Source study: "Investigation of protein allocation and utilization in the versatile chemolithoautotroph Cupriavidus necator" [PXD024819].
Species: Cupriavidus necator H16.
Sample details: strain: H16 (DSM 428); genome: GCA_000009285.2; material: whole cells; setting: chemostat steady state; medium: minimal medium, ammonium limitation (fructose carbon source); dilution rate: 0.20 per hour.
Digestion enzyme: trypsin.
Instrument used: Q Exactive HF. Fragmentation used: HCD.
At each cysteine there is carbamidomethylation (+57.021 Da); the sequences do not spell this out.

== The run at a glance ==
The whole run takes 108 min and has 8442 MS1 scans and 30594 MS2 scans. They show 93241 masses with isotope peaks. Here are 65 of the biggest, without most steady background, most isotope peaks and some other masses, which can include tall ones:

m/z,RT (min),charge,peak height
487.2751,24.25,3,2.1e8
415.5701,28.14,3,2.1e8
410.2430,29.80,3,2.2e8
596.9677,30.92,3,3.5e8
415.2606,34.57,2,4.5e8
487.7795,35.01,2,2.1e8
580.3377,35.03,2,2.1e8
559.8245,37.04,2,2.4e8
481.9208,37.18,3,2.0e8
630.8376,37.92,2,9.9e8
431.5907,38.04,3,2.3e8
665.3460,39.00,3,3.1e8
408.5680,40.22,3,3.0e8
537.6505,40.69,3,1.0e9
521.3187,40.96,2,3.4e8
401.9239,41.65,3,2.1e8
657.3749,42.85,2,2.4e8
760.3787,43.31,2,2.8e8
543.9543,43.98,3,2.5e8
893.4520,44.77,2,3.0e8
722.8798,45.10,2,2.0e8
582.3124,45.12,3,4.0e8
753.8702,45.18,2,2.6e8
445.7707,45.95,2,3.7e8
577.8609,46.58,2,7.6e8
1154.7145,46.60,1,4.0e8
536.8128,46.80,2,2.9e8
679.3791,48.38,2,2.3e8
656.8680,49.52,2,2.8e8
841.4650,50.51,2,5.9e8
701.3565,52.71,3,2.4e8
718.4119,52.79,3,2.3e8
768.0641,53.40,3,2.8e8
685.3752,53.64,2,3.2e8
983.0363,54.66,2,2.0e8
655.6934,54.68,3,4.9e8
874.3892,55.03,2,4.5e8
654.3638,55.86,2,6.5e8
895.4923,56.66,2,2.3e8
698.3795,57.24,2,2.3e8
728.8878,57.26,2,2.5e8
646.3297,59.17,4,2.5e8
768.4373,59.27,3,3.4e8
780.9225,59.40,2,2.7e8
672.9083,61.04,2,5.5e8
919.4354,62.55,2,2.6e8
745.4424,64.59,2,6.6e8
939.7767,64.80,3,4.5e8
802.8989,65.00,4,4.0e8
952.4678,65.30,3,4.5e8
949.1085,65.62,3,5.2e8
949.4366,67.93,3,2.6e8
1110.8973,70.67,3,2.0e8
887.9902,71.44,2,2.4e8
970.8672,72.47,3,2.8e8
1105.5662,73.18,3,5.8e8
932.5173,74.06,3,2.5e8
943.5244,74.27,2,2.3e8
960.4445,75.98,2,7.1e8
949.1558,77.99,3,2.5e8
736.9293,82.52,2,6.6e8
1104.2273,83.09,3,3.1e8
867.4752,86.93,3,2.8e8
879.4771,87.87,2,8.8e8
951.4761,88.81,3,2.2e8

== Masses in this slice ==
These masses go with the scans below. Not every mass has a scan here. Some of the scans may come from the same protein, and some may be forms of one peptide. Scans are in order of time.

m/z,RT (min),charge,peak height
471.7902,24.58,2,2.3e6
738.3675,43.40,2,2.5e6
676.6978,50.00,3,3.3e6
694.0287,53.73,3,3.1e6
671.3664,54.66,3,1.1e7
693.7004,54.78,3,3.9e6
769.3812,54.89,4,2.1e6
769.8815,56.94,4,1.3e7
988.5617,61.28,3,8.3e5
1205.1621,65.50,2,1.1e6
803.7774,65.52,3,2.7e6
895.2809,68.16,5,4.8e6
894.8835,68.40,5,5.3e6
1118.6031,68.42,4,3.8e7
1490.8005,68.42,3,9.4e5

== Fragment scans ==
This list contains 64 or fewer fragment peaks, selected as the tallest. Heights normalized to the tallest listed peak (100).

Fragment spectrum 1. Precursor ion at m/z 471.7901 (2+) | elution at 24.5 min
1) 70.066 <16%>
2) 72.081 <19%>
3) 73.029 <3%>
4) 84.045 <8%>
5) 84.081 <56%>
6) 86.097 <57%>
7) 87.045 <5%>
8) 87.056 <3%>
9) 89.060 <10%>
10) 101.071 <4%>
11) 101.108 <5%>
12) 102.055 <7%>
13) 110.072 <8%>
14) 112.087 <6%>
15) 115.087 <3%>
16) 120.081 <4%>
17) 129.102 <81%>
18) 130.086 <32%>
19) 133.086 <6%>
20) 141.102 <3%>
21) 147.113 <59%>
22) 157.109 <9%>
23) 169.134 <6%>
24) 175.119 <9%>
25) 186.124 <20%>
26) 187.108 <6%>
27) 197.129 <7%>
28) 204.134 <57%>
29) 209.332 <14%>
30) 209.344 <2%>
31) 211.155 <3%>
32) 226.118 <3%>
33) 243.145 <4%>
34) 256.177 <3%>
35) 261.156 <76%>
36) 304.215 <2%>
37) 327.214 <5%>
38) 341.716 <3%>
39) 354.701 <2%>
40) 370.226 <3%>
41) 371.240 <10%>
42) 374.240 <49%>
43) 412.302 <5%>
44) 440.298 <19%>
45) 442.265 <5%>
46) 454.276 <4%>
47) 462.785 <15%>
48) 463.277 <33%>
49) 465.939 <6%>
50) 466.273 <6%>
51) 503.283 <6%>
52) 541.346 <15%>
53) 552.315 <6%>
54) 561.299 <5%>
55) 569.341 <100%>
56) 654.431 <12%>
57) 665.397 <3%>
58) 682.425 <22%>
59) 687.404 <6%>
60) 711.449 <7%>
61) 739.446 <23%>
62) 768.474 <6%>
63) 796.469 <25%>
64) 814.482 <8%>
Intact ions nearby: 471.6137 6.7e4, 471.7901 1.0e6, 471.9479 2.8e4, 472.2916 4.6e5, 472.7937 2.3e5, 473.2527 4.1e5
ID: RVALELGGK
Est. probability: 99%
Source protein: Aldehyde dehydrogenase family protein (H16_A1919, Q0KAF1)
Ions assigned: V immonium (72.08), E-H2O immonium (84.05), K-NH3 immonium (84.08), L/I immonium (86.10), K immonium (101.11), E immonium (102.06), R-NH3 immonium (112.09), y1-H2O (129.10), y1-NH3 (130.09), y1 (147.11), y2-H2O (186.12), y2-NH3 (187.11), y2 (204.13), y3-H2O (243.15), b2 (256.18), y3 (261.16), b3 (327.21), b6++ (341.72), b7++ (370.23), y4 (374.24), a4 (412.30), b4 (440.30), prec-H2O++ (462.79), prec-NH3++ (463.28), y5 (503.28), a5 (541.35), b5-NH3 (552.32), b5 (569.34), a6 (654.43), b6-NH3 (665.40), b6 (682.43), y7 (687.40), a7 (711.45), b7 (739.45), a8 (768.47), b8 (796.47)

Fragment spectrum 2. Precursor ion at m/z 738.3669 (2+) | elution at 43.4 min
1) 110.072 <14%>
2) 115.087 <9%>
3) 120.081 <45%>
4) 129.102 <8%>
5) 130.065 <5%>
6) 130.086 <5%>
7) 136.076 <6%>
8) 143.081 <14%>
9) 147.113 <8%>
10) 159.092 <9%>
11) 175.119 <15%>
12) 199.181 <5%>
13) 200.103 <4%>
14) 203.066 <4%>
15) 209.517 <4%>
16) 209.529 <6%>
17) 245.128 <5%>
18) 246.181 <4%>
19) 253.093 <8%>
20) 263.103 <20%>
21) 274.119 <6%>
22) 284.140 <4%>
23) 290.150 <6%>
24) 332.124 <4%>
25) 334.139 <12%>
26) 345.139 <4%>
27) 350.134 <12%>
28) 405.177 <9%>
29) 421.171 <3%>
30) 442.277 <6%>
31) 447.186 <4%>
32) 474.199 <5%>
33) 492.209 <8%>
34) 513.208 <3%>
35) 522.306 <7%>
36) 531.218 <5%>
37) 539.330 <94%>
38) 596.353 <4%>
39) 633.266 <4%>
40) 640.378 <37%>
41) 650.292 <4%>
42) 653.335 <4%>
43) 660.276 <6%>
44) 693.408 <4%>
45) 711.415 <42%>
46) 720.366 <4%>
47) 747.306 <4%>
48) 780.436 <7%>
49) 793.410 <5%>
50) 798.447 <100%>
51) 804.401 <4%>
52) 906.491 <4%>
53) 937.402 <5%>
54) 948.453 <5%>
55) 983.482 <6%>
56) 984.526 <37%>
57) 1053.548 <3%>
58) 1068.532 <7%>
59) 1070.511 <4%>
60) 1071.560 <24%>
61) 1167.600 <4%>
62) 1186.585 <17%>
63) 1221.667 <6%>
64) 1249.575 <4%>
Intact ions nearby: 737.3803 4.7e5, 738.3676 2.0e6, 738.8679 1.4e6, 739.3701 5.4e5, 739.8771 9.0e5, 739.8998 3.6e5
ID: AAFDSWSATPPAVR
Est. probability: 99%
Source protein: Aldehyde dehydrogenase family protein (H16_A1919, Q0KAF1)
Ions assigned: a2 (115.09), F immonium (120.08), b2 (143.08), W immonium (159.09), y1 (175.12), int. DS (203.07), int. FD (263.10), int. SW (274.12), b3 (290.15), int. FDS-H2O (332.12), int. AFD (334.14), int. FDS (350.13), b4 (405.18), int. AFDS (421.17), y4 (442.28), b5-H2O (474.20), b5 (492.21), y5-NH3 (522.31), y5 (539.33), y6 (640.38), b6-H2O (660.28), y7-H2O (693.41), y7 (711.42), b7-H2O (747.31), y8-H2O (780.44), y8 (798.45), b9 (937.40), y9 (984.53), y10-H2O (1053.55), y10 (1071.56), y11 (1186.59)

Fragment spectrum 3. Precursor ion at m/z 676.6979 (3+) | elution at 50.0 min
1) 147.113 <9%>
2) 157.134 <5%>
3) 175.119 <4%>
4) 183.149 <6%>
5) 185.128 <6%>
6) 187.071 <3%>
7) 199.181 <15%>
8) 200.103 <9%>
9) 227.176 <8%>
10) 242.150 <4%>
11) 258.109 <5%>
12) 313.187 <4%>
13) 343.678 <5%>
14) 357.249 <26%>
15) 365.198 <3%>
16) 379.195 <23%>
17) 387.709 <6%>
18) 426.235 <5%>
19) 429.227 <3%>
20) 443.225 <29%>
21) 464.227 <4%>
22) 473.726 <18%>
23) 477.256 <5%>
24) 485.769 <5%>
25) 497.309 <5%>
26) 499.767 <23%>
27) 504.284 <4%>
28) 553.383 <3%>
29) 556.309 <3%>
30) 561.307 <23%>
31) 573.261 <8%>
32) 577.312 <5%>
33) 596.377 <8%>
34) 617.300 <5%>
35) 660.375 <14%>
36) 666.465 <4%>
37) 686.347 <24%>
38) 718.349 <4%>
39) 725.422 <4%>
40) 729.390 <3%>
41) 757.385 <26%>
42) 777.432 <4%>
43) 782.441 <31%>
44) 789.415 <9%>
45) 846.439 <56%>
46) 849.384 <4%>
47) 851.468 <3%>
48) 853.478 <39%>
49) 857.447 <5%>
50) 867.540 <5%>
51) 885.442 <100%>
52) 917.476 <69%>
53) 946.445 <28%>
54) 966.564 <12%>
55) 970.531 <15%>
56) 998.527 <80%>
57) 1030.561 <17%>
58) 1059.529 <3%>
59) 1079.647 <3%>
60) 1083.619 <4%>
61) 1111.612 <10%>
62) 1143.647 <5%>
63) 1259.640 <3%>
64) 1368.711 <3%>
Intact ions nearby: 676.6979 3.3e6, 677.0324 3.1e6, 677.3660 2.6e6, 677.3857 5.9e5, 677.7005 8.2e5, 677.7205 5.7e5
ID: ARSEELAQLIAGEVGM(+15.99)PIK
Est. probability: 99%
Source protein: Aldehyde dehydrogenase family protein (H16_A1919, Q0KAF1)
Ions assigned: y1 (147.11), int. LA-CO (157.13), int. LA (185.13), int. GE (187.07), int. LI-CO (199.18), int. AQ (200.10), int. LI (227.18), int. QL (242.15), int. AGE (258.11), int. LAQ (313.19), b6++ (343.68), y3 (357.25), b7++ (379.20), b8++ (443.23), y5-CH4SO (497.31), b9++ (499.77), y4 (504.28), b10++ (556.31), y5 (561.31), b5 (573.26), y6-CH4SO (596.38), y6 (660.38), b6 (686.35), y7-CH4SO (725.42), a7 (729.39), b7 (757.39), y8-CH4SO (782.44), y7 (789.42), y8 (846.44), y9-CH4SO (853.48), a8 (857.45), b8 (885.44), y9 (917.48), y10-CH4SO (966.56), a9 (970.53), b9 (998.53), y10 (1030.56), y11-CH4SO (1079.65), a10 (1083.62), b10 (1111.61), y11 (1143.65), b13 (1368.71)

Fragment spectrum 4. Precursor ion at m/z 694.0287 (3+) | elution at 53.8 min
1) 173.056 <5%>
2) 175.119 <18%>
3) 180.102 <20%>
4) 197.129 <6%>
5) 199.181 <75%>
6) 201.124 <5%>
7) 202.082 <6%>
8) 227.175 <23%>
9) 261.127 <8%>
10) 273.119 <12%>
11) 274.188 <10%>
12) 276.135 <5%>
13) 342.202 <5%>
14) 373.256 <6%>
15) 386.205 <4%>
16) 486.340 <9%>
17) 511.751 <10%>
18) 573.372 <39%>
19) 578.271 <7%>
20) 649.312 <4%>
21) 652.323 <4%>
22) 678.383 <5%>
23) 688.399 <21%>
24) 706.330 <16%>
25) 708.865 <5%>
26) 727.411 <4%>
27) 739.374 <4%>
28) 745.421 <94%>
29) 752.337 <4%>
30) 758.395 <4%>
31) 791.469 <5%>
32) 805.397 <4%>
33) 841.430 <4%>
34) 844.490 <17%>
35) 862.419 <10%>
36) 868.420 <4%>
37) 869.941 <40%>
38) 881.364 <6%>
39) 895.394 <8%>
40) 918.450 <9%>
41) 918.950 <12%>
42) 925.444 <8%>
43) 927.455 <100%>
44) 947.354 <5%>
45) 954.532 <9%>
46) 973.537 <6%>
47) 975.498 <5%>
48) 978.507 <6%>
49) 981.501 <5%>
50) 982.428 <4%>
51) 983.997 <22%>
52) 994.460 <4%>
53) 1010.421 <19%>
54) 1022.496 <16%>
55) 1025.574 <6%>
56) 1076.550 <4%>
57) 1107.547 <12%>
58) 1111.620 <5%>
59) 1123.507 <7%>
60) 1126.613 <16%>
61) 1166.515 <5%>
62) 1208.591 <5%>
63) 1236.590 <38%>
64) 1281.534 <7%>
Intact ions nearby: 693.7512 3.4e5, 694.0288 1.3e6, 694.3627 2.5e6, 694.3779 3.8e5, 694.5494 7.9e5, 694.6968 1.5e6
ID: LLDGFRFEEEVGN(+0.98)SLVVR
Est. probability: 99%
Source protein: Aldehyde dehydrogenase family protein (H16_A1919, Q0KAF1)
Ions assigned: int. DG (173.06), y1 (175.12), a2 (199.18), int. SL (201.12), b2 (227.18), y2 (274.19), b3 (342.20), y3 (373.26), y4 (486.34), y5 (573.37), y6 (688.40), y7-H2O (727.41), y7 (745.42), y14++ (841.43), y8 (844.49), y15++ (869.94), y16-H2O++ (918.45), y16-NH3++ (918.95), y16++ (927.46), y9 (973.54), b8 (978.51), y17++ (984.00), b9 (1107.55), a10 (1208.59), b10 (1236.59)

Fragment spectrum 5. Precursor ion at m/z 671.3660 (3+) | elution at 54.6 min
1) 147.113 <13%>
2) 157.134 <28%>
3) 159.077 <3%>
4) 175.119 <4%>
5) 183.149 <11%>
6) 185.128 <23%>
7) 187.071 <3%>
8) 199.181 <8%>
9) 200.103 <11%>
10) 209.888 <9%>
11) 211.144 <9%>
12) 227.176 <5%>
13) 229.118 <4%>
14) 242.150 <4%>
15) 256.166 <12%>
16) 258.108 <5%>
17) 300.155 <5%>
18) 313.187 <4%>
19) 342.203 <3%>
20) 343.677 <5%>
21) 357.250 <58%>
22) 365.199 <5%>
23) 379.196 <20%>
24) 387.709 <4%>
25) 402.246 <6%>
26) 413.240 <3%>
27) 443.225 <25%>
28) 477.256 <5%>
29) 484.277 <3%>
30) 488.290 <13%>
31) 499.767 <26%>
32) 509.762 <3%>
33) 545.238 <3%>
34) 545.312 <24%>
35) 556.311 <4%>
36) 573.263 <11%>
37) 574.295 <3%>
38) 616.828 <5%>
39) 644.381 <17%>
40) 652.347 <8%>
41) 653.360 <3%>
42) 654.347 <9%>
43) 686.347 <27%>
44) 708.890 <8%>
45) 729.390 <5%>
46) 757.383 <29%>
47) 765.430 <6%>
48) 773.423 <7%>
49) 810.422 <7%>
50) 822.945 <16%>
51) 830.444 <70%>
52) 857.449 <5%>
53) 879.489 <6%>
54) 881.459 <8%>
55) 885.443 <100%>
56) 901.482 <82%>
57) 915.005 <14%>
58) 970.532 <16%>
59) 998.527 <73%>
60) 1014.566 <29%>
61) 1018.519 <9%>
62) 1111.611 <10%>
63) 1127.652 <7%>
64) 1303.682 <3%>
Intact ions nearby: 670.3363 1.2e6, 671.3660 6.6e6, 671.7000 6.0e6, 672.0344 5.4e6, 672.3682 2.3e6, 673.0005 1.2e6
Against scan 3, this peptide measures about 16.00 Da lighter. Shared peaks include that scan's b8, b8++, b9, b9++, b10, b10++, y1 and y3. Shifted by that mass: scan 3's y4 to 488.29, y5 to 545.31, y6 to 644.38, y7 to 773.42, y8 to 830.44.
ID: ARSEELAQLIAGEVGMPIK
Est. probability: 99%
Source protein: Aldehyde dehydrogenase family protein (H16_A1919, Q0KAF1)
Ions assigned: y1 (147.11), int. GE-CO (159.08), int. PI-CO (183.15), int. GE (187.07), int. LI-CO (199.18), int. AQ (200.10), int. PI (211.14), int. LI (227.18), int. EV (229.12), int. QL (242.15), int. AGE (258.11), int. LAQ (313.19), b6++ (343.68), y3 (357.25), b7++ (379.20), b8++ (443.23), y4 (488.29), b9++ (499.77), y5 (545.31), b10++ (556.31), b5 (573.26), y6 (644.38), b6 (686.35), a7 (729.39), b7 (757.38), y7 (773.42), y8 (830.44), a8 (857.45), b8 (885.44), y9 (901.48), a9 (970.53), b9 (998.53), y10 (1014.57), b10 (1111.61), y11 (1127.65)
Probably mixed in: AIAIDLLATLHAHVGDLNR (3+, m/z 671.71): y1 (175.12), b2 (185.13), b3 (256.17), y3 (402.25), b5 (484.28), y5 (574.30), y7 (810.42), y8 (881.46), y9 (1018.52), y12 (1303.68)

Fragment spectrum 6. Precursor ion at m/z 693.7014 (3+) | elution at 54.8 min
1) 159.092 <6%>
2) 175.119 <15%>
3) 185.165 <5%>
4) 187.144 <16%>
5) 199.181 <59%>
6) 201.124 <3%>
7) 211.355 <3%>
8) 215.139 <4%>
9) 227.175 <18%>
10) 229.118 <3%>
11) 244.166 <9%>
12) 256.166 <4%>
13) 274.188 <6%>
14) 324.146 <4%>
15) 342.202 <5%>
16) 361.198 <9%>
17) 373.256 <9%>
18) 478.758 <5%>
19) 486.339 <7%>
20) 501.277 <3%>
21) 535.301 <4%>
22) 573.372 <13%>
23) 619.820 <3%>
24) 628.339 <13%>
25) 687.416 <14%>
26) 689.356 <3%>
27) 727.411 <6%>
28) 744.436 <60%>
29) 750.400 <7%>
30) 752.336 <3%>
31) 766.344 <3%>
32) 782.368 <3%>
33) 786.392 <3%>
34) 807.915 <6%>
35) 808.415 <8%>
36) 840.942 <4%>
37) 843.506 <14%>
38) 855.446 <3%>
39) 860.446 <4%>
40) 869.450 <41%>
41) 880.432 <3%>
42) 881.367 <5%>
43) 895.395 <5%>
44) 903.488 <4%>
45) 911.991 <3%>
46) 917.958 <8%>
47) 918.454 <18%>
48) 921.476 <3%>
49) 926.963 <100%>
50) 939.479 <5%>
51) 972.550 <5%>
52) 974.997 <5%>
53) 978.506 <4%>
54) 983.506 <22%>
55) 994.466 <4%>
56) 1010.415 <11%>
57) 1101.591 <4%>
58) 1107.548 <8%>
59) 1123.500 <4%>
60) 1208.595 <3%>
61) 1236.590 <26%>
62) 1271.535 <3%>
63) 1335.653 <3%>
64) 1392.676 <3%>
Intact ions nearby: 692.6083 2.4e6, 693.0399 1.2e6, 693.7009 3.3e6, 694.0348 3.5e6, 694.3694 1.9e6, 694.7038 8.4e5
Against scan 4, this peptide measures about 0.98 Da lighter. Recurring here: that scan's b8, b9, b10, y1, y2, y3, y4 and y5. Moved by the same mass, divided by the ion's charge: scan 4's y6 to 687.42, y7 to 744.44, y8 to 843.51, y9 to 972.55, y14++ to 840.94.
ID: LLDGFRFEEEVGNSLVVR
Est. probability: 99%
Source protein: Aldehyde dehydrogenase family protein (H16_A1919, Q0KAF1)
Ions assigned: y1 (175.12), a2 (199.18), int. SL (201.12), b2 (227.18), int. LD (229.12), y2 (274.19), b3 (342.20), int. GFR (361.20), y3 (373.26), y4 (486.34), y5 (573.37), y6 (687.42), y12++ (689.36), y7-NH3 (727.41), y7 (744.44), y14++ (840.94), y8 (843.51), y15-H2O++ (860.45), y15++ (869.45), y16-H2O++ (917.96), y16-NH3++ (918.45), y16++ (926.96), y9 (972.55), y17-NH3++ (975.00), b8 (978.51), y17++ (983.51), y10 (1101.59), b9 (1107.55), a10 (1208.60), b10 (1236.59), b11 (1335.65), b12 (1392.68)

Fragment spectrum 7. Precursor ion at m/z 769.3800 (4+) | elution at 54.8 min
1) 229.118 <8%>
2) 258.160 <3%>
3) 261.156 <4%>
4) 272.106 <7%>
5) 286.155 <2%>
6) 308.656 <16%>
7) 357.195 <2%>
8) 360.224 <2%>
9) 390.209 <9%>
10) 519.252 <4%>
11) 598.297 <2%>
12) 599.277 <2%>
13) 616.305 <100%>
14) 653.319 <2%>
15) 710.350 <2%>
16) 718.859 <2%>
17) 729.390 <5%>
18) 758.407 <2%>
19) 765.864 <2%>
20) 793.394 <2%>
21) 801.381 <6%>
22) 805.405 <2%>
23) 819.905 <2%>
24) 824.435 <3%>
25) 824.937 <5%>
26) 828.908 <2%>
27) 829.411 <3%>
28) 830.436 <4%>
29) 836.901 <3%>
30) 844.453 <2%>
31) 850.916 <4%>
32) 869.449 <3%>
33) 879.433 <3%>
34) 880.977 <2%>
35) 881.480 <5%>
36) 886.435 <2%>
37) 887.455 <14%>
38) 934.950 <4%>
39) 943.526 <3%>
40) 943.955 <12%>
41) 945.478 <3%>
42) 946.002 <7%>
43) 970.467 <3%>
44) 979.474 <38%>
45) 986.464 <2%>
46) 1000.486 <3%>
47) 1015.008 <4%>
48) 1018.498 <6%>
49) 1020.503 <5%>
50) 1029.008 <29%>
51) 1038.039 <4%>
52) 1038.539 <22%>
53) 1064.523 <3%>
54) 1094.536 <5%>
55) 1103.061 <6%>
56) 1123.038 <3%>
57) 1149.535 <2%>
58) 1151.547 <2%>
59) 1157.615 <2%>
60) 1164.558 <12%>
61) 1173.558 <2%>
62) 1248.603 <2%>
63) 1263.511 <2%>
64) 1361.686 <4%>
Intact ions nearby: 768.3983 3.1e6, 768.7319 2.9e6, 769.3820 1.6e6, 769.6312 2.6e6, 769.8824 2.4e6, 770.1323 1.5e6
ID: WVAPHGN(+0.98)GTIDVIHSATEAVMGTIPEGSAR
Est. probability: 85%
Source protein: Aldehyde dehydrogenase family protein (H16_A1919, Q0KAF1)
Ions assigned: int. ID (229.12), a2 (258.16), b2 (286.16), y6++ (308.66), b3 (357.20), y4 (390.21), y5 (519.25), y6-H2O (598.30), y6-NH3 (599.28), y6 (616.31), b19+++ (653.32), y7 (729.39), b15++ (793.39), b16-H2O++ (819.91), b16++ (828.91), b16++ isotope (829.41), y8 (830.44), y9-H2O (869.45), b17++ (879.43), y9 (887.46), b18-H2O++ (934.95), b18++ (943.96), b19-H2O++ (970.47), b19++ (979.47), y10-H2O (1000.49), y10 (1018.50), b20-NH3++ (1020.50), b20++ (1029.01), b21++ (1094.54), b22++ (1123.04), b11 (1149.54), b23-H2O++ (1164.56), b23++ (1173.56), b12 (1248.60), b13 (1361.69)

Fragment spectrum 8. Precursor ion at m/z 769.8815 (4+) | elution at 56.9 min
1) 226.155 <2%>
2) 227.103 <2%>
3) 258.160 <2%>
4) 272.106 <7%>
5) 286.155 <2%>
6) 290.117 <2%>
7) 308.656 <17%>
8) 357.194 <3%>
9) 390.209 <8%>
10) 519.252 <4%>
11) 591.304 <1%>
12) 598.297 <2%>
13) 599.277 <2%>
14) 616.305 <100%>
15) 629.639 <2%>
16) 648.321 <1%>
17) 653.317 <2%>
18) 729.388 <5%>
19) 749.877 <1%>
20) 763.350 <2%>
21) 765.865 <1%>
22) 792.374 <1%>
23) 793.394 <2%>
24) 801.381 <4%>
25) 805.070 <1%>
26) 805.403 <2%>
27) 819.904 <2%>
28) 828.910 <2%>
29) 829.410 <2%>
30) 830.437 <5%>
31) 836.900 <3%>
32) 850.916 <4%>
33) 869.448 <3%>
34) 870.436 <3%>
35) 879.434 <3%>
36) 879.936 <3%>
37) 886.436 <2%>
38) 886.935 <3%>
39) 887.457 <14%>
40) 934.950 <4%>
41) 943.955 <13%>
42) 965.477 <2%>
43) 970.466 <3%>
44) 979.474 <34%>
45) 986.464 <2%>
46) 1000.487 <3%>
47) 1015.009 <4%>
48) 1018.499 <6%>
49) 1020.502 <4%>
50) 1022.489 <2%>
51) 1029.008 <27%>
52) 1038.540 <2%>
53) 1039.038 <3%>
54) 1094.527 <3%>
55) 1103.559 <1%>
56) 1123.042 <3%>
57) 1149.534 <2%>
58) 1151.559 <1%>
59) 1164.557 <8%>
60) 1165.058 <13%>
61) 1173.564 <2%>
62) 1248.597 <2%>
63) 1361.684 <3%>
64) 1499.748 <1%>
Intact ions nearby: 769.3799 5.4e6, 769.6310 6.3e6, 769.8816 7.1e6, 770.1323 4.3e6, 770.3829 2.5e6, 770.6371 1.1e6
ID: WVAPHGN(+0.98)GTIDVIHSATEAVMGTIPEGSAR with an M+2 precursor
Est. probability: 90%
Source protein: Aldehyde dehydrogenase family protein (H16_A1919, Q0KAF1)
Ions assigned: int. PE (227.10), a2 (258.16), int. MGT-H2O (272.11), b2 (286.16), int. MGT (290.12), y6++ (308.66), b3 (357.19), y4 (390.21), y5 (519.25), b5 (591.30), y6-H2O (598.30), y6-NH3 (599.28), y6 (616.31), b18+++ (629.64), b6 (648.32), b19+++ (653.32), y7 (729.39), b14++ (749.88), b7 (763.35), b15++ (793.39), b16-H2O++ (819.90), b16++ (828.91), b16++ isotope (829.41), y8 (830.44), y9-H2O (869.45), y9-NH3 (870.44), b17++ (879.43), b17++ isotope (879.94), y9 (887.46), b18-H2O++ (934.95), b18++ (943.96), b19-H2O++ (970.47), b19++ (979.47), y10-H2O (1000.49), y10 (1018.50), b20-NH3++ (1020.50), b20++ (1029.01), b21++ (1094.53), b22++ (1123.04), b11 (1149.53), b23-H2O++ (1164.56), b23-NH3++ (1165.06), b23++ (1173.56), b12 (1248.60), b13 (1361.68)

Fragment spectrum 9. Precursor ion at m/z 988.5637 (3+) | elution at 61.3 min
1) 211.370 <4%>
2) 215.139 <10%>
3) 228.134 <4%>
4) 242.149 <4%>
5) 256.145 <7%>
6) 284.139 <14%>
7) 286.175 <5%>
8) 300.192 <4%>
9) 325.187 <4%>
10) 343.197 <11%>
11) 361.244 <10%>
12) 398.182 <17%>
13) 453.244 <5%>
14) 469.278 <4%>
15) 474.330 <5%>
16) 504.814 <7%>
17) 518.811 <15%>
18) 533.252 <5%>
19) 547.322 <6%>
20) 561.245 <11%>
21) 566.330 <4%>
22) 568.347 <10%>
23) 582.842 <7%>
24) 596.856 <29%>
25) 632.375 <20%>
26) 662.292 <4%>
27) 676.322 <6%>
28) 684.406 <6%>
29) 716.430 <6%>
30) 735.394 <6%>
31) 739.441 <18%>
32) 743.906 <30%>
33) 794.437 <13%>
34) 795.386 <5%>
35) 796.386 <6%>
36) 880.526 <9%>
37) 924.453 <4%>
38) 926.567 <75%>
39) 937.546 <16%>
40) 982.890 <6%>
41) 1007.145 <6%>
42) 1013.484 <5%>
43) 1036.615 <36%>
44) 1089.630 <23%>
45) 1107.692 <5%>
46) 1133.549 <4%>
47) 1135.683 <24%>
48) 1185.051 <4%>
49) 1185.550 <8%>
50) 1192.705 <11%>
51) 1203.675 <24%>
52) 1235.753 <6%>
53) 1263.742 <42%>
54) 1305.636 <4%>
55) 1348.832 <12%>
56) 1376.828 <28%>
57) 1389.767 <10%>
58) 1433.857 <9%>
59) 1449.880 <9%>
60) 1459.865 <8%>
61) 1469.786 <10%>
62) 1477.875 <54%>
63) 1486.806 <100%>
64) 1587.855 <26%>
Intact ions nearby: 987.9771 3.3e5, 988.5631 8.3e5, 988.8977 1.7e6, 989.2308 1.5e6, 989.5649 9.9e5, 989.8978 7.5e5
ID: SLVVREPVGVVGAITPWNYPLNQITLK
Est. probability: 99%
Source protein: Aldehyde dehydrogenase family protein (H16_A1919, Q0KAF1)
Ions assigned: int. IT (215.14), int. LN (228.13), int. QI (242.15), int. PW-CO (256.15), int. PW (284.14), int. AIT (286.18), b3 (300.19), int. PLN (325.19), int. QIT (343.20), y3 (361.24), int. PWN (398.18), int. PLNQ (453.24), b9++ (469.28), y4 (474.33), b10++ (518.81), int. PWNY (561.25), int. PLNQI (566.33), b11++ (568.35), b12++ (596.86), b13++ (632.38), b6 (684.41), y6 (716.43), y12-NH3++ (735.39), b15++ (739.44), y12++ (743.91), y13++ (794.44), b8 (880.53), y8 (926.57), b9 (937.55), prec-NH3+++ (982.89), b10 (1036.62), y9 (1089.63), a11 (1107.69), b11 (1135.68), b12 (1192.71), y10 (1203.68), a13 (1235.75), b13 (1263.74), a14 (1348.83), b14 (1376.83), a15 (1449.88), b15-H2O (1459.87), y12-NH3 (1469.79), b15 (1477.88), y12 (1486.81), y13 (1587.86)

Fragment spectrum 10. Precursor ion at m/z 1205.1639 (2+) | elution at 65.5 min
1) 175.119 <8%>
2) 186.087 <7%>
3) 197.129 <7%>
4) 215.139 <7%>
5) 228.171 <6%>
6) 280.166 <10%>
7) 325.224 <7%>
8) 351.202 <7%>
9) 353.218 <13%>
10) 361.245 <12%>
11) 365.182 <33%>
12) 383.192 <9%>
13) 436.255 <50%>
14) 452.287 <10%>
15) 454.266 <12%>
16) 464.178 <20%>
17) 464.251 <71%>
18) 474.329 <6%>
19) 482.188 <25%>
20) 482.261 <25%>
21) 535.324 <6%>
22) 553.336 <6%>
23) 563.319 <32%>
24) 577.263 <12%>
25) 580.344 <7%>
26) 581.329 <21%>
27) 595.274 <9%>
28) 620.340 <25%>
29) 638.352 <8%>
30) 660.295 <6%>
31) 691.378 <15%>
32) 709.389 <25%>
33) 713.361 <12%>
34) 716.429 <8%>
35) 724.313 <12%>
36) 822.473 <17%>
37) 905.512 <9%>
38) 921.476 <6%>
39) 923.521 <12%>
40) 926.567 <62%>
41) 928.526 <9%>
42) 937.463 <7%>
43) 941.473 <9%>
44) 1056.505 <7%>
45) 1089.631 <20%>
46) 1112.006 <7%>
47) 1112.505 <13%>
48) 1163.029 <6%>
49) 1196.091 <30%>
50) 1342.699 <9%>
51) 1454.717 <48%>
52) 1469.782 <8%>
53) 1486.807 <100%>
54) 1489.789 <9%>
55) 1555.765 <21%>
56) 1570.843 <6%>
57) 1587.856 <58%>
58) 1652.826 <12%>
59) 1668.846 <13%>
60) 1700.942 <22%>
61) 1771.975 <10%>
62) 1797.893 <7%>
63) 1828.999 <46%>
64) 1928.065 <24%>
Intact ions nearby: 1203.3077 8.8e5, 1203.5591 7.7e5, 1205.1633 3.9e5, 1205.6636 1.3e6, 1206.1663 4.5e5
Compared with scan 9, this peptide measures about 554.36 Da lighter. The peaks in common include that scan's y3, y4, y6, y8, y9, y12 and y13. Moved by the same mass: that scan's b9 to 383.19 (b4 here), b10 to 482.26 (b5 here), b11 to 581.33 (b6 here), b12 to 638.35 (b7 here), b13 to 709.39 (b8 here).
ID: EPVGVVGAITPWNYPLNQITLK
Est. probability: 99%
Source protein: Aldehyde dehydrogenase family protein (H16_A1919, Q0KAF1)
Ions assigned: int. PV (197.13), int. IT (215.14), int. PVGV (353.22), y3 (361.25), b4-H2O (365.18), b4 (383.19), int. PVGVV (452.29), a5 (454.27), b5-H2O (464.25), y4 (474.33), b5 (482.26), a6 (553.34), b6-H2O (563.32), b6 (581.33), b7-H2O (620.34), b7 (638.35), b8-H2O (691.38), b8 (709.39), y6 (716.43), b9 (822.47), b10-H2O (905.51), b10 (923.52), y8 (926.57), y9 (1089.63), y12-NH3 (1469.78), y12 (1486.81), y13 (1587.86), y14 (1700.94), y15 (1771.98), y16 (1829.00), y17 (1928.07)

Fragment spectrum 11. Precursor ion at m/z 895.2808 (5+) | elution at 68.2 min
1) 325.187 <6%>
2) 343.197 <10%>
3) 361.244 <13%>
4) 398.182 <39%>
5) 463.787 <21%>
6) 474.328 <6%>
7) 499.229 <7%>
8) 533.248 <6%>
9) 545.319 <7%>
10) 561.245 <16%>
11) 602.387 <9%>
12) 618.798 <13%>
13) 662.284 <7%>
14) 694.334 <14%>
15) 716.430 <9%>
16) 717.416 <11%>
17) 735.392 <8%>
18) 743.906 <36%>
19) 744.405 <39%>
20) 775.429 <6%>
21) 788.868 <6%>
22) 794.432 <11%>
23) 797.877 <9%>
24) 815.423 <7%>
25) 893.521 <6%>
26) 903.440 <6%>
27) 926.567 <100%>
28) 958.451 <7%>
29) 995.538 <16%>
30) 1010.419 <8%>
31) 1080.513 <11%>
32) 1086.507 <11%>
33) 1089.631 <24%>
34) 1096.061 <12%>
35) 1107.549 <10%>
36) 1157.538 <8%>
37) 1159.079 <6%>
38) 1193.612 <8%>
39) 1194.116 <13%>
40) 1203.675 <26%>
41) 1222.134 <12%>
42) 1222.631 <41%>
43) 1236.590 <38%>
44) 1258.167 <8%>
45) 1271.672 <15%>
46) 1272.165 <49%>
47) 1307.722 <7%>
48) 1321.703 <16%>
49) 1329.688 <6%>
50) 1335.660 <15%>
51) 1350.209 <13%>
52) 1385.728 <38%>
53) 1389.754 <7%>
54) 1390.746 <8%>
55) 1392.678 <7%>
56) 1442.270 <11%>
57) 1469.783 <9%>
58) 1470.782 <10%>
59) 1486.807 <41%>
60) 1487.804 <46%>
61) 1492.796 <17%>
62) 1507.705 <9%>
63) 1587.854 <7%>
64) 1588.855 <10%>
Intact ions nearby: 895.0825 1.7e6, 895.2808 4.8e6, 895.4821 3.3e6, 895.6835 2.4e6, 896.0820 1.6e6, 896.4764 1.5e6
ID: LLDGFRFEEEVGN(+0.98)SLVVREPVGVVGAITPWNYPLNQITLK with an M+2 precursor
Est. probability: 90%
Source protein: Aldehyde dehydrogenase family protein (H16_A1919, Q0KAF1)
Ions assigned: int. PLN (325.19), int. QIT (343.20), y3 (361.24), int. PWN (398.18), y8++ (463.79), y4 (474.33), int. TPWN (499.23), y9++ (545.32), int. PWNY (561.25), y5 (602.39), b10++ (618.80), y6 (716.43), y12-NH3++ (735.39), y12++ (743.91), y12++ isotope (744.41), b14-H2O++ (788.87), y13++ (794.43), b14++ (797.88), b22+++ (815.42), y8 (926.57), b28+++ (995.54), y9 (1089.63), b19++ (1096.06), b9 (1107.55), b21++ (1194.12), y10 (1203.68), b22++ (1222.63), b10 (1236.59), b23++ (1272.17), b24++ (1321.70), b11 (1335.66), b25++ (1350.21), b26++ (1385.73), y11 (1389.75), y11 isotope (1390.75), b12 (1392.68), b27++ (1442.27), y12-NH3 (1469.78), y12-NH3 isotope (1470.78), y12 (1486.81), y12 isotope (1487.80), b28++ (1492.80), b13 (1507.71), y13 (1587.85), y13 isotope (1588.86)

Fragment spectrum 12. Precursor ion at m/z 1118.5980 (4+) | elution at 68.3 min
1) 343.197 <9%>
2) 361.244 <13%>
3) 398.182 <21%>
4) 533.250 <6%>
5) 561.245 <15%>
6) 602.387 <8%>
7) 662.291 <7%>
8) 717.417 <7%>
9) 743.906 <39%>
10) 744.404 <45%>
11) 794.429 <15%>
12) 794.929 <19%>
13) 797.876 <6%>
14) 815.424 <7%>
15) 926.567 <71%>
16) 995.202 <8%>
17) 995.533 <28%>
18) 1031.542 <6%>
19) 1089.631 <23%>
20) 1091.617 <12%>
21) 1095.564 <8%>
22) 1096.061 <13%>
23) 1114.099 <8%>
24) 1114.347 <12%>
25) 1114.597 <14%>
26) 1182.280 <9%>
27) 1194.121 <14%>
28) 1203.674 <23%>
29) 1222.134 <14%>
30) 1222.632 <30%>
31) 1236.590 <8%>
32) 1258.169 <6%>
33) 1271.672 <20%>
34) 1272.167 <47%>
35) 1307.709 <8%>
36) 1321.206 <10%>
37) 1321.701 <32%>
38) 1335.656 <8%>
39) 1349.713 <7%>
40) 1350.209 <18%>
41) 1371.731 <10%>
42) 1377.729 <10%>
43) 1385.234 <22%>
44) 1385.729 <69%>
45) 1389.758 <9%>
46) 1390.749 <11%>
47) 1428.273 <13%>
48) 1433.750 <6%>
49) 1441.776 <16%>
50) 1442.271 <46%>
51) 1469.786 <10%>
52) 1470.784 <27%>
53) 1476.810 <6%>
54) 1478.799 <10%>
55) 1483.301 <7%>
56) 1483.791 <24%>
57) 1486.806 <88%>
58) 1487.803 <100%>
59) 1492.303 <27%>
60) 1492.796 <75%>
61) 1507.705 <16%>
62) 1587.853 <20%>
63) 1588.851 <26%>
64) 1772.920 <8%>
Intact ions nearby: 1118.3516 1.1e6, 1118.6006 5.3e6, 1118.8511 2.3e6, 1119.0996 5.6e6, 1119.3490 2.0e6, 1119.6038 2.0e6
ID: LLDGFRFEEEVGN(+0.98)SLVVREPVGVVGAITPWNYPLNQITLK with an M+1 precursor
Est. probability: 90%
Source protein: Aldehyde dehydrogenase family protein (H16_A1919, Q0KAF1)
Ions assigned: int. QIT (343.20), y3 (361.24), int. PWN (398.18), int. PWNY (561.25), y5 (602.39), y12++ (743.91), y12++ isotope (744.40), y13++ (794.43), y13++ isotope (794.93), b14++ (797.88), b22+++ (815.42), y8 (926.57), b28+++ (995.53), b18++ (1031.54), y9 (1089.63), b19++ (1096.06), prec-NH3++++ (1114.10), prec-NH3++++ isotope (1114.35), prec-NH3++++ 2nd isotope (1114.60), b32+++ (1182.28), b21++ (1194.12), y10 (1203.67), b22++ (1222.63), b10 (1236.59), b23++ (1272.17), b24++ (1321.70), b11 (1335.66), b25++ (1350.21), y11-H2O (1371.73), b26++ (1385.73), y11 (1389.76), b27-NH3++ (1433.75), b27++ (1442.27), y12-NH3 (1469.79), y12-NH3 isotope (1470.78), b28-H2O++ (1483.79), y12 (1486.81), y12 isotope (1487.80), b28++ (1492.80), b13 (1507.71), y13 (1587.85), y13 isotope (1588.85), b32++ (1772.92)

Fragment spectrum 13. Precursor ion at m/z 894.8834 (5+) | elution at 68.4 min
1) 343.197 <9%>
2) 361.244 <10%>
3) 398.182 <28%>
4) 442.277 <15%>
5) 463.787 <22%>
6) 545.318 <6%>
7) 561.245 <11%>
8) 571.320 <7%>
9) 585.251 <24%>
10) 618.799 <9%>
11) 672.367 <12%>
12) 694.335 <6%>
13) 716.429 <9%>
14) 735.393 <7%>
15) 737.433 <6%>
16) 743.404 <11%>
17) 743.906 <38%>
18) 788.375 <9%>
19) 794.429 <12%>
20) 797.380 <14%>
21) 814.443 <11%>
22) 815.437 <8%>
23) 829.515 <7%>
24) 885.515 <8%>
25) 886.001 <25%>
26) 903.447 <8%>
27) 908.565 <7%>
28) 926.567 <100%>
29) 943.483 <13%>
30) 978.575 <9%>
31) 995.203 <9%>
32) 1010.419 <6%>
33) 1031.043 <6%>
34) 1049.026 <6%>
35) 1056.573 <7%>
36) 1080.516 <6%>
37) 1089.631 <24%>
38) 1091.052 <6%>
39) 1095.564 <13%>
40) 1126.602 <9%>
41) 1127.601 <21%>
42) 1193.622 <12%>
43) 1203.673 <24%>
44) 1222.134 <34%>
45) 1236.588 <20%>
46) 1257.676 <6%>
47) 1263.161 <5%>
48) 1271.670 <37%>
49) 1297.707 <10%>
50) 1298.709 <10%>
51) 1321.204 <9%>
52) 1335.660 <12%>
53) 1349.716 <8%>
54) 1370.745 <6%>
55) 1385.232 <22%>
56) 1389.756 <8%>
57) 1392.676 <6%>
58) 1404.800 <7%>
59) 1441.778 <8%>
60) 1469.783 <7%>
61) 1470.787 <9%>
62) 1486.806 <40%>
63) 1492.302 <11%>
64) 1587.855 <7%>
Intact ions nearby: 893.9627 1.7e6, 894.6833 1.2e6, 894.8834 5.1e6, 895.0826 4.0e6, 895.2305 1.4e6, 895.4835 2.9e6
ID: LLDGFRFEEEVGNSLVVREPVGVVGAITPWNYPLNQITLK with an M+1 precursor
Est. probability: 99%
Source protein: Aldehyde dehydrogenase family protein (H16_A1919, Q0KAF1)
Ions assigned: int. QIT (343.20), y3 (361.24), int. PWN (398.18), y8++ (463.79), y9++ (545.32), int. PWNY (561.25), b10++ (618.80), y6 (716.43), y12-NH3++ (735.39), y12++ (743.91), b14-H2O++ (788.38), y13++ (794.43), b14++ (797.38), y7 (829.52), y8-H2O (908.57), y8 (926.57), b28+++ (995.20), b18++ (1031.04), y9 (1089.63), b19++ (1095.56), b31+++ (1127.60), b21++ (1193.62), y10 (1203.67), b22++ (1222.13), b10 (1236.59), b23-NH3++ (1263.16), b23++ (1271.67), b24++ (1321.20), b11 (1335.66), b25++ (1349.72), b26++ (1385.23), y11 (1389.76), b12 (1392.68), b27++ (1441.78), y12-NH3 (1469.78), y12-NH3 isotope (1470.79), y12 (1486.81), b28++ (1492.30), y13 (1587.86)

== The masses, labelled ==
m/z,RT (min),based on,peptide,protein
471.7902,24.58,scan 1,RVALELGGK,Aldehyde dehydrogenase family protein (Q0KAF1)
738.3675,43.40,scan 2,AAFDSWSATPPAVR,Aldehyde dehydrogenase family protein (Q0KAF1)
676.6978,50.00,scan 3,ARSEELAQLIAGEVGM(+15.99)PIK,Aldehyde dehydrogenase family protein (Q0KAF1)
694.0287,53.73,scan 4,LLDGFRFEEEVGN(+0.98)SLVVR,Aldehyde dehydrogenase family protein (Q0KAF1)
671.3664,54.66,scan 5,ARSEELAQLIAGEVGMPIK,Aldehyde dehydrogenase family protein (Q0KAF1)
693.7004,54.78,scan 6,LLDGFRFEEEVGNSLVVR,Aldehyde dehydrogenase family protein (Q0KAF1)
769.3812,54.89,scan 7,WVAPHGN(+0.98)GTIDVIHSATEAVMGTIPEGSAR,Aldehyde dehydrogenase family protein (Q0KAF1)
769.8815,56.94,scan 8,WVAPHGN(+0.98)GTIDVIHSATEAVMGTIPEGSAR with an M+2 precursor,Aldehyde dehydrogenase family protein (Q0KAF1)
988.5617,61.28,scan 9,SLVVREPVGVVGAITPWNYPLNQITLK,Aldehyde dehydrogenase family protein (Q0KAF1)
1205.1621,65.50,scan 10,EPVGVVGAITPWNYPLNQITLK,Aldehyde dehydrogenase family protein (Q0KAF1)
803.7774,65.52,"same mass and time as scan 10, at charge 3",EPVGVVGAITPWNYPLNQITLK,Aldehyde dehydrogenase family protein (Q0KAF1)
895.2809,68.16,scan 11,LLDGFRFEEEVGN(+0.98)SLVVREPVGVVGAITPWNYPLNQITLK with an M+2 precursor,Aldehyde dehydrogenase family protein (Q0KAF1)
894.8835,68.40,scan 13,LLDGFRFEEEVGNSLVVREPVGVVGAITPWNYPLNQITLK with an M+1 precursor,Aldehyde dehydrogenase family protein (Q0KAF1)
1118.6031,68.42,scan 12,LLDGFRFEEEVGN(+0.98)SLVVREPVGVVGAITPWNYPLNQITLK with an M+1 precursor,Aldehyde dehydrogenase family protein (Q0KAF1)
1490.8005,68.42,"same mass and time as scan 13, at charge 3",LLDGFRFEEEVGNSLVVREPVGVVGAITPWNYPLNQITLK with an M+1 precursor,Aldehyde dehydrogenase family protein (Q0KAF1)

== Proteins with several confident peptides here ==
- Scans 1, 2, 3, 4, 5, 6, 7, 8, 9, 10, 11, 12 and 13: 8 peptides of Aldehyde dehydrogenase family protein (H16_A1919, Q0KAF1). These scans cover residues 13-42, 53-66, 79-97, 117-156 and 241-249 of its 477 residues.